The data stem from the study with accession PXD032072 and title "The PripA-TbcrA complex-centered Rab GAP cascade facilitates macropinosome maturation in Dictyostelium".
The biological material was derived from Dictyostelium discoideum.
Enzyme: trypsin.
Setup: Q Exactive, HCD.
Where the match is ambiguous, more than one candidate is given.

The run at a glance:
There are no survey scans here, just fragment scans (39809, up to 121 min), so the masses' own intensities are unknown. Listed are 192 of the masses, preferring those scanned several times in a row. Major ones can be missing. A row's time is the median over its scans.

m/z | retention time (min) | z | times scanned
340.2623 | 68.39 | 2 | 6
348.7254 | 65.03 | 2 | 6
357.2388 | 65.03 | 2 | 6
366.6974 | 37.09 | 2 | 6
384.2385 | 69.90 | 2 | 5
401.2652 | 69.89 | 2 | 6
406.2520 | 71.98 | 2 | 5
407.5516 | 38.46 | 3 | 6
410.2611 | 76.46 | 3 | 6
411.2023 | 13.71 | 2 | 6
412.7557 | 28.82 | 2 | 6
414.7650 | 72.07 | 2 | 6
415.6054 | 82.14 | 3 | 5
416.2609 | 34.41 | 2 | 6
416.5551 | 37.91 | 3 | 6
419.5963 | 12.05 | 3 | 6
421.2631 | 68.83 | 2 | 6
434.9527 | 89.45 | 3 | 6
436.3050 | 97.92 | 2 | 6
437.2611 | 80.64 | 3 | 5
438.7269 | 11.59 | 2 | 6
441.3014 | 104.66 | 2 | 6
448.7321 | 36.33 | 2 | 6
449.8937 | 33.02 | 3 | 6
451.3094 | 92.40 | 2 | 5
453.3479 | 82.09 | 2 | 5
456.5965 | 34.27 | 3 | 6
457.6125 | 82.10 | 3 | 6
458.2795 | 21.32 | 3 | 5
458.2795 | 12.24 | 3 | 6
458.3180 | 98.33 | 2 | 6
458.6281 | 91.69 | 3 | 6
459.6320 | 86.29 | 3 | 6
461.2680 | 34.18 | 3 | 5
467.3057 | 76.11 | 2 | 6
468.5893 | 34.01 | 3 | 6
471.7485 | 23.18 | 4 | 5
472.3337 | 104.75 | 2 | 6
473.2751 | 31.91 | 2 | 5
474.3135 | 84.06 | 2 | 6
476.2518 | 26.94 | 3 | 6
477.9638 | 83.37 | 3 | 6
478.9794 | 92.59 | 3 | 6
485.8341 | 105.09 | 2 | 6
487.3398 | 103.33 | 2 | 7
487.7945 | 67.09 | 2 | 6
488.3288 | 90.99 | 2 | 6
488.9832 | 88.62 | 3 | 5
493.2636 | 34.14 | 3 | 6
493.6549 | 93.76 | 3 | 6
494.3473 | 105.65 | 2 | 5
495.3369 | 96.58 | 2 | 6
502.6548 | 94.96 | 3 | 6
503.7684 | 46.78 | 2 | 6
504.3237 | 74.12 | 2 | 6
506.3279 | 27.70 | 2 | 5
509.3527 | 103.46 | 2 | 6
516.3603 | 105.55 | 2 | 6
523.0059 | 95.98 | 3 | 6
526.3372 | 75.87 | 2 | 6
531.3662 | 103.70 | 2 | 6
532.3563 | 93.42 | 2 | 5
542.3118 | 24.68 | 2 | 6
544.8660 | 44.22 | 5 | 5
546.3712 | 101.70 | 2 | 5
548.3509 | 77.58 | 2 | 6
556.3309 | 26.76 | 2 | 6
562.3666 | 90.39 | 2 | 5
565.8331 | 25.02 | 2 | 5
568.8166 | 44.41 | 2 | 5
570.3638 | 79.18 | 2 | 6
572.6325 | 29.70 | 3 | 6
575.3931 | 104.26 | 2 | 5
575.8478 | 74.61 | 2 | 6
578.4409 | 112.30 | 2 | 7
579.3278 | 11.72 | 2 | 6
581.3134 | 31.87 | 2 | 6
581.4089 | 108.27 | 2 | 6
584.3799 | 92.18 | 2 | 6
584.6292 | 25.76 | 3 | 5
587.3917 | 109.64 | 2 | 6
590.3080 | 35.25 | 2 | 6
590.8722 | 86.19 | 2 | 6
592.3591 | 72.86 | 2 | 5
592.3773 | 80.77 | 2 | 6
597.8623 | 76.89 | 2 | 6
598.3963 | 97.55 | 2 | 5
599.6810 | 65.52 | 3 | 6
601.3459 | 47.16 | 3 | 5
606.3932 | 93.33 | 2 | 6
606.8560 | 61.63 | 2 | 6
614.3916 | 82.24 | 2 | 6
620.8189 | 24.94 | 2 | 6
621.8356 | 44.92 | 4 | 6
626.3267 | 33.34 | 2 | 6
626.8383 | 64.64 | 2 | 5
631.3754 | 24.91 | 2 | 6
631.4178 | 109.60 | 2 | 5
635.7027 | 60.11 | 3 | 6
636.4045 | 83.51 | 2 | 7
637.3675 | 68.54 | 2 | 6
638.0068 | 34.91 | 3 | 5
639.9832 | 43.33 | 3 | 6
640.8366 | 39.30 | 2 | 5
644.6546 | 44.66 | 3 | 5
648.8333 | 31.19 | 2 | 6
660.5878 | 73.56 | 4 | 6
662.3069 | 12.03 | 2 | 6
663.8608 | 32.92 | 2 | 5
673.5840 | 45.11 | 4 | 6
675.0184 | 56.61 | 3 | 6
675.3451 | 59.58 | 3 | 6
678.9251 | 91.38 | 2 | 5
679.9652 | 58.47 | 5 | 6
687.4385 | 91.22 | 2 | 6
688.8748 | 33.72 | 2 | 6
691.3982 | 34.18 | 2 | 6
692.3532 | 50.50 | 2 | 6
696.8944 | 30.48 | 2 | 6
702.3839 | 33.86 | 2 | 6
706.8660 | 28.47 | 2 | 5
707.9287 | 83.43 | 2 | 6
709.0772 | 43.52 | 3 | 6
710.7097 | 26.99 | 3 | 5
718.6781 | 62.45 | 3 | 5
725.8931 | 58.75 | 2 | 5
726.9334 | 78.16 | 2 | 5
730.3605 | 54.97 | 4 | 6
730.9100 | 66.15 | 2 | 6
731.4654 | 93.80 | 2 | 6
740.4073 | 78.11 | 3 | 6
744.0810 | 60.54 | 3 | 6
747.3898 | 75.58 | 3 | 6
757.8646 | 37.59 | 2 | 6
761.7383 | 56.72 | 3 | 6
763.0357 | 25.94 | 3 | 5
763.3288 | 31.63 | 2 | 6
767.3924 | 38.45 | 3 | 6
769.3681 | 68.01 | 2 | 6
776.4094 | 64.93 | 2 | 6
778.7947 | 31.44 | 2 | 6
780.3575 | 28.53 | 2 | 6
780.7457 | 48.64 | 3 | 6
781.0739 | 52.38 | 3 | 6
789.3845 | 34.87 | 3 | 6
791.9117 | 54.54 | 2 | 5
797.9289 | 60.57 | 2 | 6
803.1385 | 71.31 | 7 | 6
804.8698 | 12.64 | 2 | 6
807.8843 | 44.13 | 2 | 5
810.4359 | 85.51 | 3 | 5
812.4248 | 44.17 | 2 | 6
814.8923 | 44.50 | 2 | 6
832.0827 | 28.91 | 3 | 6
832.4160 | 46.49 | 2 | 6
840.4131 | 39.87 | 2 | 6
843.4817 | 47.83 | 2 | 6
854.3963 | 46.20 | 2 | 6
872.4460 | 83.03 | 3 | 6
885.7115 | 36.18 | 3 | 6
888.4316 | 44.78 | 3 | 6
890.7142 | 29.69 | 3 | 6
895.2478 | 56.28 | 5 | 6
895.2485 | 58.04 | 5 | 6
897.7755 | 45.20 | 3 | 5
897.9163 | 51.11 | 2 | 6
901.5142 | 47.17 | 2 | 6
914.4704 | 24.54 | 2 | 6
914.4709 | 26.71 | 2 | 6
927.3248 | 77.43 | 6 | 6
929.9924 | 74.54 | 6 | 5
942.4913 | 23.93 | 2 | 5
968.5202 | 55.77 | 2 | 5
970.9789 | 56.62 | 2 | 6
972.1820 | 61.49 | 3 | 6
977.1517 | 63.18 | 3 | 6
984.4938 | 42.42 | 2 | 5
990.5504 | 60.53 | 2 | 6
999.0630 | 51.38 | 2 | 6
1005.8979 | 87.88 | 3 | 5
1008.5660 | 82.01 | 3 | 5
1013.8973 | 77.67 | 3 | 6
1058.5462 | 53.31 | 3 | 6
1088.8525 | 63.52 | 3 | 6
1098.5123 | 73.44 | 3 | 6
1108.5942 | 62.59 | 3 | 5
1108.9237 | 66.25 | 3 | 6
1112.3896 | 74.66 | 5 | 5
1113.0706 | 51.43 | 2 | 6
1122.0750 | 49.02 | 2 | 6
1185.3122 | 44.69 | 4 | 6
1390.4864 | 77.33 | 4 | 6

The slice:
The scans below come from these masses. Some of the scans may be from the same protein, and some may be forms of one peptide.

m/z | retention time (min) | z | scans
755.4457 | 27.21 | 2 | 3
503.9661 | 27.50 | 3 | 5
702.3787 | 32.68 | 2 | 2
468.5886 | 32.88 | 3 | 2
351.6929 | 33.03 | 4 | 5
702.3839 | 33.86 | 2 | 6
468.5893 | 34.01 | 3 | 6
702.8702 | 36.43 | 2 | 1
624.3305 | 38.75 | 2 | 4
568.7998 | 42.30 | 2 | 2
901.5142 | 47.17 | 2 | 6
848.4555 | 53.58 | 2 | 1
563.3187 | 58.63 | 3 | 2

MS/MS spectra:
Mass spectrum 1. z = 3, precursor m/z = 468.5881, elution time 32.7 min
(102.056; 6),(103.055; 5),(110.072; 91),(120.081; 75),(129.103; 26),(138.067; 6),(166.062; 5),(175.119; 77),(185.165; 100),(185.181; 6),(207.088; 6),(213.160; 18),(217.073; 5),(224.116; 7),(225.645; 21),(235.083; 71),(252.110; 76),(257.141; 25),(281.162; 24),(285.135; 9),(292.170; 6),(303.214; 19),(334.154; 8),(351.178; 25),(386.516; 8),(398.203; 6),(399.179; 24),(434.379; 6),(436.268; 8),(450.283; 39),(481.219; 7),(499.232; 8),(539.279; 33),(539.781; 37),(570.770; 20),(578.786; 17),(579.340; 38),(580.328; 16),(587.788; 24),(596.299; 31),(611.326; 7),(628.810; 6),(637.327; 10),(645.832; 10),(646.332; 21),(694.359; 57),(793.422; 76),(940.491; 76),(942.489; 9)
First choice: LVNHFVDEFKR, confident, 99%
Peak identities:
m/z 185.165: a(2)
m/z 110.072: immonium H
m/z 175.119: y(1)
m/z 940.491: y(7)
m/z 252.110: internal-NH
m/z 793.422: y(6)
m/z 120.081: immonium F
m/z 694.359: y(5)
m/z 450.283: y(3)
m/z 539.781: y(8)²⁺ isotope
m/z 539.279: y(8)²⁺
m/z 596.299: y(9)²⁺
m/z 257.141: internal-HF-CO
m/z 351.178: internal-VNH
m/z 587.788: y(9)-NH3²⁺
m/z 399.179: internal-NHF
m/z 281.162: y(4)-H2O²⁺
m/z 225.645: y(3)²⁺
m/z 303.214: y(2)
m/z 213.160: b(2)
m/z 645.832: y(10)²⁺
m/z 637.327: y(10)-NH3²⁺
m/z 285.135: internal-HF
m/z 499.232: internal-HFVD
m/z 224.116: internal-NH-CO
m/z 611.326: b(5)
m/z 102.056: immonium E

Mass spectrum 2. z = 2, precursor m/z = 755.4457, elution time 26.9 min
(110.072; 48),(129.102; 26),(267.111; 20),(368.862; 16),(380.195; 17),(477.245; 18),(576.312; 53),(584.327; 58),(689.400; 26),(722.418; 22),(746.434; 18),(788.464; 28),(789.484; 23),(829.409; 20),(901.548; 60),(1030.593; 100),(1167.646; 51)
First choice: KTIHEIVLVGGSTR, confident, 99%
Peak identities:
m/z 1030.593: y(10)
m/z 901.548: y(9)
m/z 584.327: y(11)²⁺
m/z 576.312: y(6)
m/z 1167.646: y(11)
m/z 110.072: immonium H
m/z 788.464: y(8)
m/z 689.400: y(7)
m/z 722.418: b(6)
m/z 267.111: internal-HE
m/z 477.245: y(5)
m/z 746.434: precursor-H2O²⁺
m/z 380.195: internal-IHE

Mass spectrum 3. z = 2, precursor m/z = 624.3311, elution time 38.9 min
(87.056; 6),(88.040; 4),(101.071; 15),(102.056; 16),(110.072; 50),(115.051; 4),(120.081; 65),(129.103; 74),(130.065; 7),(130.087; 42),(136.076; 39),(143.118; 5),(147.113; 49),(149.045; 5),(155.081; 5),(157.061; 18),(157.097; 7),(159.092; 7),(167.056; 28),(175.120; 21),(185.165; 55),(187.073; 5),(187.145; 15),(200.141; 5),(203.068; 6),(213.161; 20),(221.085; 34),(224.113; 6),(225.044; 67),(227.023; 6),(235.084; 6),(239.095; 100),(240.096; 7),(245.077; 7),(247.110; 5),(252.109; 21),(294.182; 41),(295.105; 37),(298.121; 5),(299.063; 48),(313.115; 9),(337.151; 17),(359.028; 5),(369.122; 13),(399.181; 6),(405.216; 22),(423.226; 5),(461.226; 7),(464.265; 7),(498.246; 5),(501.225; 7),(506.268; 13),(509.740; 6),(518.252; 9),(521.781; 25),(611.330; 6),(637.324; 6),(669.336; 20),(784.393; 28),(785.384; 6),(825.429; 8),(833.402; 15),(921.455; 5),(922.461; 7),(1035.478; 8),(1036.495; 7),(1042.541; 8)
Compared with scan 1, the neutral mass is about 156.09 Da lighter. Shared peaks include scan 1's b(2) and b(5). Moved by the same mass, divided by the ion's charge: scan 1's y(2) to 147.113 (y(1) here), y(3) to 294.182 (y(2) here), y(6) to 637.324 (y(5) here), y(7) to 784.393 (y(6) here), y(8)²⁺ to 461.226 (y(7)²⁺ here).
First choice: LVNHFVDEFK, confident, 99%
Peak identities:
m/z 129.103: y(1)-H2O
m/z 120.081: immonium F
m/z 185.165: a(2)
m/z 110.072: immonium H
m/z 147.113: y(1)
m/z 130.087: y(1)-NH3
m/z 294.182: y(2)
m/z 784.393: y(6)
m/z 405.216: y(3)-H2O
m/z 213.161: b(2)
m/z 102.056: immonium E
m/z 518.252: y(8)²⁺
m/z 1035.478: y(8)
m/z 825.429: b(7)
m/z 461.226: y(7)²⁺
m/z 464.265: b(4)
m/z 509.740: y(8)-NH3²⁺
m/z 399.181: internal-NHF
m/z 637.324: y(5)
m/z 87.056: immonium N
m/z 611.330: b(5)
m/z 921.455: y(7)
m/z 498.246: internal-VNHF
m/z 423.226: y(3)
m/z 88.040: immonium D

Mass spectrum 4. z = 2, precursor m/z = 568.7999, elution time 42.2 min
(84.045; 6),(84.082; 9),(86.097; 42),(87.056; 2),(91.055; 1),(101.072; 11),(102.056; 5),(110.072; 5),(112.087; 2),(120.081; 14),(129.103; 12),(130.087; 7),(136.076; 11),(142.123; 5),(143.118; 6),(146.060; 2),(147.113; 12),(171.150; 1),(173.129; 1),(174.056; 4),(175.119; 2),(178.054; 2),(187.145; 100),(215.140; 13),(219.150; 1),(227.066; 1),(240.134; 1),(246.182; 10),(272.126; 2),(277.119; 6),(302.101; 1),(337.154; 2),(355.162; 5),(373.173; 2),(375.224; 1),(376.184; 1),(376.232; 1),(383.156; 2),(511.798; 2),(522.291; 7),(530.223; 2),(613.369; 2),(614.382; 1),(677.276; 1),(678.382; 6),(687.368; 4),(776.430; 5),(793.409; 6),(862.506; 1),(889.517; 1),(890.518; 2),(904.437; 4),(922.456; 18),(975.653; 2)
First choice: TIEDGVFEVK, confident, 99%
Peak identities:
m/z 187.145: a(2)
m/z 86.097: immonium L/I
m/z 922.456: y(8)
m/z 120.081: immonium F
m/z 215.140: b(2)
m/z 147.113: y(1)
m/z 129.103: y(1)-H2O
m/z 246.182: y(2)
m/z 84.082: immonium K-NH3
m/z 130.087: y(1)-NH3
m/z 522.291: y(4)
m/z 793.409: y(7)
m/z 84.045: immonium E-H2O
m/z 277.119: internal-FE
m/z 678.382: y(6)
m/z 102.056: immonium E
m/z 904.437: y(8)-H2O
m/z 272.126: internal-DGV
m/z 302.101: internal-EDG
m/z 375.224: y(3)
m/z 376.184: internal-VFE

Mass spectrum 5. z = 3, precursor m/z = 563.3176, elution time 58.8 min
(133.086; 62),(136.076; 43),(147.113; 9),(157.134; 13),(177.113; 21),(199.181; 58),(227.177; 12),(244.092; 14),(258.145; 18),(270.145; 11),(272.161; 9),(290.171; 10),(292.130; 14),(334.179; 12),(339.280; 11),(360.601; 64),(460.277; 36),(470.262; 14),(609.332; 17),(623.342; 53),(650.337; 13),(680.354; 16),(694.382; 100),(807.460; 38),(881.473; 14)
First choice: IINEPTAAAIAYGLE(me)K, probable, 90%
Peak identities:
m/z 694.382: y(6)
m/z 199.181: a(2)
m/z 623.342: y(5)
m/z 136.076: immonium Y
m/z 807.460: y(7)
m/z 460.277: y(4)
m/z 470.262: b(4)
m/z 244.092: internal-NE
m/z 881.473: b(9)
m/z 292.130: internal-AYG
m/z 227.177: b(2)
m/z 334.179: internal-YGL
m/z 270.145: internal-PTA
m/z 290.171: y(2)
m/z 272.161: y(2)-H2O
m/z 147.113: y(1)

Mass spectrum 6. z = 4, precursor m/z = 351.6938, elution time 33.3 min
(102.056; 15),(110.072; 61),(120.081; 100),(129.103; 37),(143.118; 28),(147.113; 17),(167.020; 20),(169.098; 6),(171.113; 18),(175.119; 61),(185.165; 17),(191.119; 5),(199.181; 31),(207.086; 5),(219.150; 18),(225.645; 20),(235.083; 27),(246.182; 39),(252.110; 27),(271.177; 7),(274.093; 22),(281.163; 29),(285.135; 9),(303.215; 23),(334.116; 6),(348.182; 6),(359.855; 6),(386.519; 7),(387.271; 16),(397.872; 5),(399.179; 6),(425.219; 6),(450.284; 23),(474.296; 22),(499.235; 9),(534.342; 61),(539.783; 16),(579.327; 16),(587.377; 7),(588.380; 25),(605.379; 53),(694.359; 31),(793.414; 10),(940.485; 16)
The same neutral mass as scan 1, in a different charge state. The peaks in common include scan 1's y(1), y(2), y(3), y(3)²⁺, y(5) and y(7).
First choice: LVNHFVDEFKR, confident, 99%
Peak identities:
m/z 120.081: immonium F
m/z 110.072: immonium H
m/z 175.119: y(1)
m/z 694.359: y(5)
m/z 281.163: y(4)-H2O²⁺
m/z 252.110: internal-NH
m/z 303.215: y(2)
m/z 450.284: y(3)
m/z 225.645: y(3)²⁺
m/z 185.165: a(2)
m/z 579.327: y(4)
m/z 940.485: y(7)
m/z 102.056: immonium E
m/z 499.235: internal-HFVD
m/z 285.135: internal-HF
m/z 359.855: y(8)³⁺
m/z 399.179: internal-NHF
m/z 397.872: y(9)³⁺

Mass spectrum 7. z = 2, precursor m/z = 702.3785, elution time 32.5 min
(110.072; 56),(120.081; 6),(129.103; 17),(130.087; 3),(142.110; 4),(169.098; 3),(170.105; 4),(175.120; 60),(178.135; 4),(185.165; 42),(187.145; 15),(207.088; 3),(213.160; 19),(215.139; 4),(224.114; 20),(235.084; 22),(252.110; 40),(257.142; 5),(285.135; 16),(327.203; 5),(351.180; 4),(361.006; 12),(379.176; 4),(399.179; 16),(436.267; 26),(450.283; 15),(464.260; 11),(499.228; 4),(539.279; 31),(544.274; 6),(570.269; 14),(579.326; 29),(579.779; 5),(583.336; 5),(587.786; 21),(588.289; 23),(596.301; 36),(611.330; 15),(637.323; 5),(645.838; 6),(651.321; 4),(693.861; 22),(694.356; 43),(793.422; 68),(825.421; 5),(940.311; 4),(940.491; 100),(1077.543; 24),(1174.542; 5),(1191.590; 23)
Same neutral mass as scan 1, at another charge and at about the same time. The peaks in common include scan 1's y(1), y(3), y(5), y(6), y(7), y(8)²⁺, y(9)²⁺ and y(10)²⁺.
First choice: LVNHFVDEFKR, confident, 99%
Peak identities:
m/z 940.491: y(7)
m/z 793.422: y(6)
m/z 175.120: y(1)
m/z 110.072: immonium H
m/z 694.356: y(5)
m/z 185.165: a(2)
m/z 252.110: internal-NH
m/z 596.301: y(9)²⁺
m/z 539.279: y(8)²⁺
m/z 579.326: y(4)
m/z 436.267: a(4)
m/z 1077.543: y(8)
m/z 588.289: y(9)-NH3²⁺ isotope
m/z 1191.590: y(9)
m/z 693.861: precursor-NH3²⁺
m/z 587.786: y(9)-NH3²⁺
m/z 224.114: internal-NH-CO
m/z 213.160: b(2)
m/z 399.179: internal-NHF
m/z 285.135: internal-HF
m/z 611.330: b(5)
m/z 450.283: y(3)
m/z 464.260: b(4)
m/z 120.081: immonium F
m/z 645.838: y(10)²⁺
m/z 637.323: y(10)-NH3²⁺
m/z 257.142: internal-HF-CO
m/z 583.336: a(5)
m/z 825.421: b(7)
m/z 327.203: b(3)
m/z 499.228: internal-HFVD
m/z 351.180: internal-VNH

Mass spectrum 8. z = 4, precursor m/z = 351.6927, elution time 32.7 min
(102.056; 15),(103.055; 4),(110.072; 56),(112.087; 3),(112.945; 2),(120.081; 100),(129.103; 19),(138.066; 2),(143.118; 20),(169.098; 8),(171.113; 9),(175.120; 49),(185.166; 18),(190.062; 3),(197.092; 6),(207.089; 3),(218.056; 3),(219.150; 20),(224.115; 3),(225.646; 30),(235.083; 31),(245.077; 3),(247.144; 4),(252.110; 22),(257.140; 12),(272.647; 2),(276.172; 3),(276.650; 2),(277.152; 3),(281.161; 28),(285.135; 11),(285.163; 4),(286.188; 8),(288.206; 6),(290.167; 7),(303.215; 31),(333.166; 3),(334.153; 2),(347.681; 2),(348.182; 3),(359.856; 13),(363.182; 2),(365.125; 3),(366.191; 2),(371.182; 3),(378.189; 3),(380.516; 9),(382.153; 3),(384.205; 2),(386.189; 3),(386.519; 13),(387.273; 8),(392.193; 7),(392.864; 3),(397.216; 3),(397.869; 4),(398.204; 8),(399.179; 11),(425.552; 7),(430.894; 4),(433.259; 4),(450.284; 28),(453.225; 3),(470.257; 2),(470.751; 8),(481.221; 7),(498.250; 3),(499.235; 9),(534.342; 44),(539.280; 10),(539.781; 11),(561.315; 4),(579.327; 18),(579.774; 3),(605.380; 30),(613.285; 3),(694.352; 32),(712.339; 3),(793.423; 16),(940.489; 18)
Same neutral mass as scan 7, in a different charge state and at about the same time. Recurring here: that scan's y(1), y(3), y(4), y(5), y(6), y(7) and y(8)²⁺.
First choice: LVNHFVDEFKR, confident, 99%
Peak identities:
m/z 120.081: immonium F
m/z 110.072: immonium H
m/z 175.120: y(1)
m/z 694.352: y(5)
m/z 303.215: y(2)
m/z 225.646: y(3)²⁺
m/z 450.284: y(3)
m/z 281.161: y(4)-H2O²⁺
m/z 252.110: internal-NH
m/z 219.150: internal-FV-CO
m/z 185.166: a(2)
m/z 579.327: y(4)
m/z 940.489: y(7)
m/z 793.423: y(6)
m/z 102.056: immonium E
m/z 359.856: y(8)³⁺
m/z 257.140: internal-HF-CO
m/z 285.135: internal-HF
m/z 539.781: y(8)²⁺ isotope
m/z 399.179: internal-NHF
m/z 539.280: y(8)²⁺
m/z 499.235: internal-HFVD
m/z 286.188: y(2)-NH3
m/z 470.751: y(7)²⁺
m/z 290.167: y(4)²⁺
m/z 247.144: internal-FV
m/z 561.315: y(4)-H2O
m/z 397.869: y(9)³⁺
m/z 433.259: y(3)-NH3
m/z 430.894: y(10)³⁺
m/z 245.077: internal-DE
m/z 112.087: immonium R-NH3
m/z 498.250: internal-VNHF
m/z 397.216: y(6)²⁺
m/z 276.172: internal-FK
m/z 224.115: internal-NH-CO
m/z 347.681: y(5)²⁺
m/z 384.205: internal-HFV

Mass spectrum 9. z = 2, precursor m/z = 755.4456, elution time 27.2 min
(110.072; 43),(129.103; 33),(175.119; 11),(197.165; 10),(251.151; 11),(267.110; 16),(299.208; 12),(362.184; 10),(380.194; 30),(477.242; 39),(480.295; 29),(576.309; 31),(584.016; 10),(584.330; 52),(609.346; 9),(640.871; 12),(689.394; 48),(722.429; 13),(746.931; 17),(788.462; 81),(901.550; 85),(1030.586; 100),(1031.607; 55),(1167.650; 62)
Same precursor as scan 2 and at about the same time. The peaks in common include scan 2's y(5), y(6), y(7), y(8), y(9), y(10), y(11) and y(11)²⁺.
First choice: KTIHEIVLVGGSTR, confident, 99%
Peak identities:
m/z 1030.586: y(10)
m/z 901.550: y(9)
m/z 788.462: y(8)
m/z 1167.650: y(11)
m/z 584.330: y(11)²⁺
m/z 689.394: y(7)
m/z 110.072: immonium H
m/z 477.242: y(5)
m/z 576.309: y(6)
m/z 380.194: internal-IHE
m/z 480.295: b(4)
m/z 746.931: precursor-NH3²⁺
m/z 267.110: internal-HE
m/z 722.429: b(6)
m/z 640.871: y(12)²⁺
m/z 251.151: internal-IH
m/z 175.119: y(1)
m/z 362.184: internal-IHE-H2O

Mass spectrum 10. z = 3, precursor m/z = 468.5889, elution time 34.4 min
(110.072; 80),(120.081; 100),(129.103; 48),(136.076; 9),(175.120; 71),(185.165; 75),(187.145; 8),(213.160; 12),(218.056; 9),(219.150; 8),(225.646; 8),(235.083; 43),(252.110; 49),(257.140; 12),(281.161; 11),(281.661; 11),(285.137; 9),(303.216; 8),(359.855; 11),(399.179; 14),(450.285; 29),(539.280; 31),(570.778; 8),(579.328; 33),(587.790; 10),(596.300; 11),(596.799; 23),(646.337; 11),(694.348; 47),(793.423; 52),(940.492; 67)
The same neutral mass as scan 6, at another charge. The peaks in common include scan 6's y(1), y(2), y(3), y(3)²⁺, y(4), y(5), y(7) and y(8)³⁺.
First choice: LVNHFVDEFKR, confident, 99%
Peak identities:
m/z 120.081: immonium F
m/z 110.072: immonium H
m/z 185.165: a(2)
m/z 175.120: y(1)
m/z 940.492: y(7)
m/z 793.423: y(6)
m/z 252.110: internal-NH
m/z 694.348: y(5)
m/z 579.328: y(4)
m/z 539.280: y(8)²⁺
m/z 450.285: y(3)
m/z 399.179: internal-NHF
m/z 257.140: internal-HF-CO
m/z 213.160: b(2)
m/z 596.300: y(9)²⁺
m/z 281.161: y(4)-H2O²⁺
m/z 359.855: y(8)³⁺
m/z 587.790: y(9)-NH3²⁺
m/z 285.137: internal-HF
m/z 303.216: y(2)
m/z 225.646: y(3)²⁺

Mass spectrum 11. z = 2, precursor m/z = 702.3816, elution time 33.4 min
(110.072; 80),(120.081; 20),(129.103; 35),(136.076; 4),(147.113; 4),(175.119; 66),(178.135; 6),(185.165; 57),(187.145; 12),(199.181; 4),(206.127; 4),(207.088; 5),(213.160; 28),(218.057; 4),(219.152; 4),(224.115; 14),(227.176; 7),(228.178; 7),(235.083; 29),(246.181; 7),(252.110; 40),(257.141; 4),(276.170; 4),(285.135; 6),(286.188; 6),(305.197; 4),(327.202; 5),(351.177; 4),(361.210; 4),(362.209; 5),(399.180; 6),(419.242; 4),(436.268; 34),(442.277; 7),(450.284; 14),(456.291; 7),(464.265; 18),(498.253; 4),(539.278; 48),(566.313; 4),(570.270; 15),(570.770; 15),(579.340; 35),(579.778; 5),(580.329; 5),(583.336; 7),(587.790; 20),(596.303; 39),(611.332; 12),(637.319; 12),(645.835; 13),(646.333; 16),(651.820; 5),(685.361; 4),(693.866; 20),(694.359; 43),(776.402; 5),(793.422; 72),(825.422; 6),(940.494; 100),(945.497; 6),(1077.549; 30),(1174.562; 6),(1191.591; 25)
The same neutral mass as scan 6, at another charge and at about the same time. Recurring here: that scan's y(1), y(3), y(5) and y(7).
First choice: LVNHFVDEFKR, confident, 99%
Peak identities:
m/z 940.494: y(7)
m/z 110.072: immonium H
m/z 793.422: y(6)
m/z 175.119: y(1)
m/z 185.165: a(2)
m/z 539.278: y(8)²⁺
m/z 694.359: y(5)
m/z 252.110: internal-NH
m/z 596.303: y(9)²⁺
m/z 436.268: a(4)
m/z 1077.549: y(8)
m/z 213.160: b(2)
m/z 1191.591: y(9)
m/z 587.790: y(9)-NH3²⁺
m/z 120.081: immonium F
m/z 693.866: precursor-NH3²⁺
m/z 464.265: b(4)
m/z 646.333: y(10)²⁺ isotope
m/z 224.115: internal-NH-CO
m/z 450.284: y(3)
m/z 645.835: y(10)²⁺
m/z 637.319: y(10)-NH3²⁺
m/z 611.332: b(5)
m/z 583.336: a(5)
m/z 1174.562: y(9)-NH3
m/z 825.422: b(7)
m/z 285.135: internal-HF
m/z 399.180: internal-NHF
m/z 286.188: y(2)-NH3
m/z 776.402: y(6)-NH3
m/z 327.202: b(3)
m/z 257.141: internal-HF-CO
m/z 351.177: internal-VNH
m/z 276.170: internal-FK

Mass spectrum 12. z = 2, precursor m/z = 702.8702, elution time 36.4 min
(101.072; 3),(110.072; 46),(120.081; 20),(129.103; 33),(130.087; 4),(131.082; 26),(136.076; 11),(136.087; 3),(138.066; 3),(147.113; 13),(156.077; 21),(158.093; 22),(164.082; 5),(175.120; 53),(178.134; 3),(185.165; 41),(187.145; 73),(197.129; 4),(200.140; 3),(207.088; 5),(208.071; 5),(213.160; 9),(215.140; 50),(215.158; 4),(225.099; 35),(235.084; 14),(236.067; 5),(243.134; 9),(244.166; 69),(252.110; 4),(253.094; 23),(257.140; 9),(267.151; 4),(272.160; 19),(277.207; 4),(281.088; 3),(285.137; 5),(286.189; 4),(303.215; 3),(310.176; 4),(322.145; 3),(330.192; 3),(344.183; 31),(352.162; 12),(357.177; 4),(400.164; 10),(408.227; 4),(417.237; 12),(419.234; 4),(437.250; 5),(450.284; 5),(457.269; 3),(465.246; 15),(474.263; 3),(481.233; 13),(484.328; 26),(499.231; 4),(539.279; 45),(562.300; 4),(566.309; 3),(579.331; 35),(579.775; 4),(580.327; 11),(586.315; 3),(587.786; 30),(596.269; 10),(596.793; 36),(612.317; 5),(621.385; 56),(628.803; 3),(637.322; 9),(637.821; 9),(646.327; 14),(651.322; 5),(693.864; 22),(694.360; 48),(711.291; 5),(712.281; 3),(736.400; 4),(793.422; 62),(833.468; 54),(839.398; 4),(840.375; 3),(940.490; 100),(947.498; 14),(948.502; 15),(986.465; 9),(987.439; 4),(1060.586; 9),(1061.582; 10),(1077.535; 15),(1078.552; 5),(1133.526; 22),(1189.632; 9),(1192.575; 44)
Compared with scan 11, this peptide measures about 0.98 Da heavier. The peaks in common include that scan's b(2), y(1), y(3), y(5), y(6), y(7) and y(8)²⁺. Moved by the same mass, divided by the ion's charge: scan 11's b(4) to 465.246, b(5) to 612.317, y(9) to 1192.575, y(9)²⁺ to 596.793, y(10)²⁺ to 646.327.
First choice: LVN(deam)HFVDEFKR, confident, 99%
Peak identities:
m/z 940.490: y(7)
m/z 793.422: y(6)
m/z 175.120: y(1)
m/z 694.360: y(5)
m/z 110.072: immonium H
m/z 539.279: y(8)²⁺
m/z 1192.575: y(9)
m/z 185.165: a(2)
m/z 596.793: y(9)²⁺
m/z 225.099: internal-N(deam)H-CO
m/z 579.331: y(4)
m/z 587.786: y(9)-H2O²⁺
m/z 253.094: internal-N(deam)H
m/z 158.093: y(1)-NH3
m/z 693.864: precursor-H2O²⁺
m/z 120.081: immonium F
m/z 465.246: b(4)
m/z 646.327: y(10)²⁺
m/z 352.162: internal-VN(deam)H
m/z 400.164: internal-N(deam)HF
m/z 637.821: y(10)-H2O²⁺ isotope
m/z 637.322: y(10)-H2O²⁺
m/z 257.140: internal-HF-CO
m/z 213.160: b(2)
m/z 437.250: a(4)
m/z 285.137: internal-HF
m/z 450.284: y(3)
m/z 612.317: b(5)
m/z 286.189: y(2)-NH3
m/z 499.231: internal-VN(deam)HF
m/z 562.300: y(4)-NH3
m/z 310.176: b(3)-H2O
m/z 303.215: y(2)

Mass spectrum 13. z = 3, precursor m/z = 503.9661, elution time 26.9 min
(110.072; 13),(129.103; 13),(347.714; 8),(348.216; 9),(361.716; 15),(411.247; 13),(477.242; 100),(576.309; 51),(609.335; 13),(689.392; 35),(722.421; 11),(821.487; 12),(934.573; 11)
The same neutral mass as scan 9, at another charge and at about the same time. Recurring here: that scan's b(6), y(5), y(6) and y(7).
First choice: KTIHEIVLVGGSTR, probable, 90%
Peak identities:
m/z 477.242: y(5)
m/z 576.309: y(6)
m/z 689.392: y(7)
m/z 361.716: b(6)²⁺
m/z 411.247: b(7)²⁺
m/z 110.072: immonium H
m/z 609.335: b(5)
m/z 821.487: b(7)
m/z 934.573: b(8)
m/z 722.421: b(6)

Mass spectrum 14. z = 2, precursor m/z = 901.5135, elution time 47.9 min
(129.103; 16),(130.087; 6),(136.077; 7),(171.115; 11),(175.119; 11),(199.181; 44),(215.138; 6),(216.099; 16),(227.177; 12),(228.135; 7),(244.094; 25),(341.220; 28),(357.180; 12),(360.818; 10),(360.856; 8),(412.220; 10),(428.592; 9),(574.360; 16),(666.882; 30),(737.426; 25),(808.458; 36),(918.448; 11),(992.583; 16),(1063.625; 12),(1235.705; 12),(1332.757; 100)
Relative to scan 5, the neutral mass is about 114.08 Da heavier. Recurring here: that scan's b(2). Moved by the same mass: that scan's y(4) to 574.360 (y(5) here), y(5) to 737.426 (y(6) here), y(6) to 808.458 (y(7) here).
First choice: IINEPTAAAIAYGLEKK, confident, 99%
Peak identities:
m/z 1332.757: y(13)
m/z 199.181: a(2)
m/z 808.458: y(7)
m/z 666.882: y(13)²⁺
m/z 341.220: b(3)
m/z 737.426: y(6)
m/z 244.094: internal-NE
m/z 129.103: y(1)-H2O
m/z 992.583: y(9)
m/z 574.360: y(5)
m/z 216.099: internal-NE-CO
m/z 227.177: b(2)
m/z 1235.705: y(12)
m/z 1063.625: y(10)
m/z 357.180: internal-INE
m/z 171.115: internal-GL
m/z 412.220: internal-PTAAA
m/z 228.135: internal-IN
m/z 136.077: immonium Y
m/z 130.087: y(1)-NH3

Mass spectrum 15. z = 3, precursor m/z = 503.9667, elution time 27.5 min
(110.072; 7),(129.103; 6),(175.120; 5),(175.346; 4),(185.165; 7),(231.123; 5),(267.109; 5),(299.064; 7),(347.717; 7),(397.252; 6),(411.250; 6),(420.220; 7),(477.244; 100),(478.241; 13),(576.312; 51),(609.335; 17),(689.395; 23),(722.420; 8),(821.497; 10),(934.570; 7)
The same neutral mass as scan 2, at another charge. Recurring here: scan 2's b(6), y(5), y(6) and y(7).
First choice: KTIHEIVLVGGSTR, confident, 99%
Peak identities:
m/z 477.244: y(5)
m/z 576.312: y(6)
m/z 689.395: y(7)
m/z 609.335: b(5)
m/z 821.497: b(7)
m/z 722.420: b(6)
m/z 934.570: b(8)
m/z 420.220: y(4)
m/z 110.072: immonium H
m/z 411.250: b(7)²⁺
m/z 267.109: internal-HE
m/z 175.120: y(1)

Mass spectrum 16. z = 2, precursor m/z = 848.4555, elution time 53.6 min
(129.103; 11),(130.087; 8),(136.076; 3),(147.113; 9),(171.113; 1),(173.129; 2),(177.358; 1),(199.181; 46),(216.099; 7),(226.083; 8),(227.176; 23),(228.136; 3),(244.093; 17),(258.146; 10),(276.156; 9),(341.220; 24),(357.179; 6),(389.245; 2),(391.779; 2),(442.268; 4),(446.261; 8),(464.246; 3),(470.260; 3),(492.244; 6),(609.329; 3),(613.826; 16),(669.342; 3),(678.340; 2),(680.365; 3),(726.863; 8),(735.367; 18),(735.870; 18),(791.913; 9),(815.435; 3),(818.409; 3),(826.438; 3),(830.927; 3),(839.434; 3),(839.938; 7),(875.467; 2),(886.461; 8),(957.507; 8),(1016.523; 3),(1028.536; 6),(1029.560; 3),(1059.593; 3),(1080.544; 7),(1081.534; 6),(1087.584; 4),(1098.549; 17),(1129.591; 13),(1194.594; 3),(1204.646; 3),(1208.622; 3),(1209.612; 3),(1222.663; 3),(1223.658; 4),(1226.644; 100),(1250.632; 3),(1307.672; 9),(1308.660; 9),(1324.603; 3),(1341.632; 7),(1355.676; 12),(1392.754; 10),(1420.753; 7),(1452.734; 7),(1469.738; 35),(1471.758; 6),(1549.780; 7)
First choice: not identified

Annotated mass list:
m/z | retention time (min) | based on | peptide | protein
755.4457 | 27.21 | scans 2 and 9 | KTIHEIVLVGGSTR | hspE-1
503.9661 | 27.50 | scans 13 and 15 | KTIHEIVLVGGSTR | hspE-1
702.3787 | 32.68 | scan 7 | LVNHFVDEFKR | hspE-1 (or a close relative)
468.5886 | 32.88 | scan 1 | LVNHFVDEFKR | hspE-1 (or a close relative)
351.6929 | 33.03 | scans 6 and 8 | LVNHFVDEFKR | hspE-1 (or a close relative)
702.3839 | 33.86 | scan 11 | LVNHFVDEFKR | hspE-1 (or a close relative)
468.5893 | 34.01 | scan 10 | LVNHFVDEFKR | hspE-1 (or a close relative)
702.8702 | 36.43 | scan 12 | LVN(deam)HFVDEFKR | hspE-1 (or a close relative)
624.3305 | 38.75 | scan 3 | LVNHFVDEFK | hspE-1 (or a close relative)
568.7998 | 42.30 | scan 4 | TIEDGVFEVK | hspE-1 (or a close relative)
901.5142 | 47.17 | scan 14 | IINEPTAAAIAYGLEKK | hspE-1 (or a close relative)
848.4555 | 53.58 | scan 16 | no label | -
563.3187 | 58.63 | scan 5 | IINEPTAAAIAYGLE(me)K | hspE-1 (or a close relative)

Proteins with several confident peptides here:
- Scans 1, 2, 3, 4, 5, 6, 7, 8, 9, 10, 11, 12, 13, 14 and 15: 6 peptides of Heat shock cognate 70 kDa protein 2 (hspE-1, Q557E0). These scans cover residues 171-187, 210-219, 236-246 and 328-341 of its 632 residues. 5 of the peptides could also come from a close relative.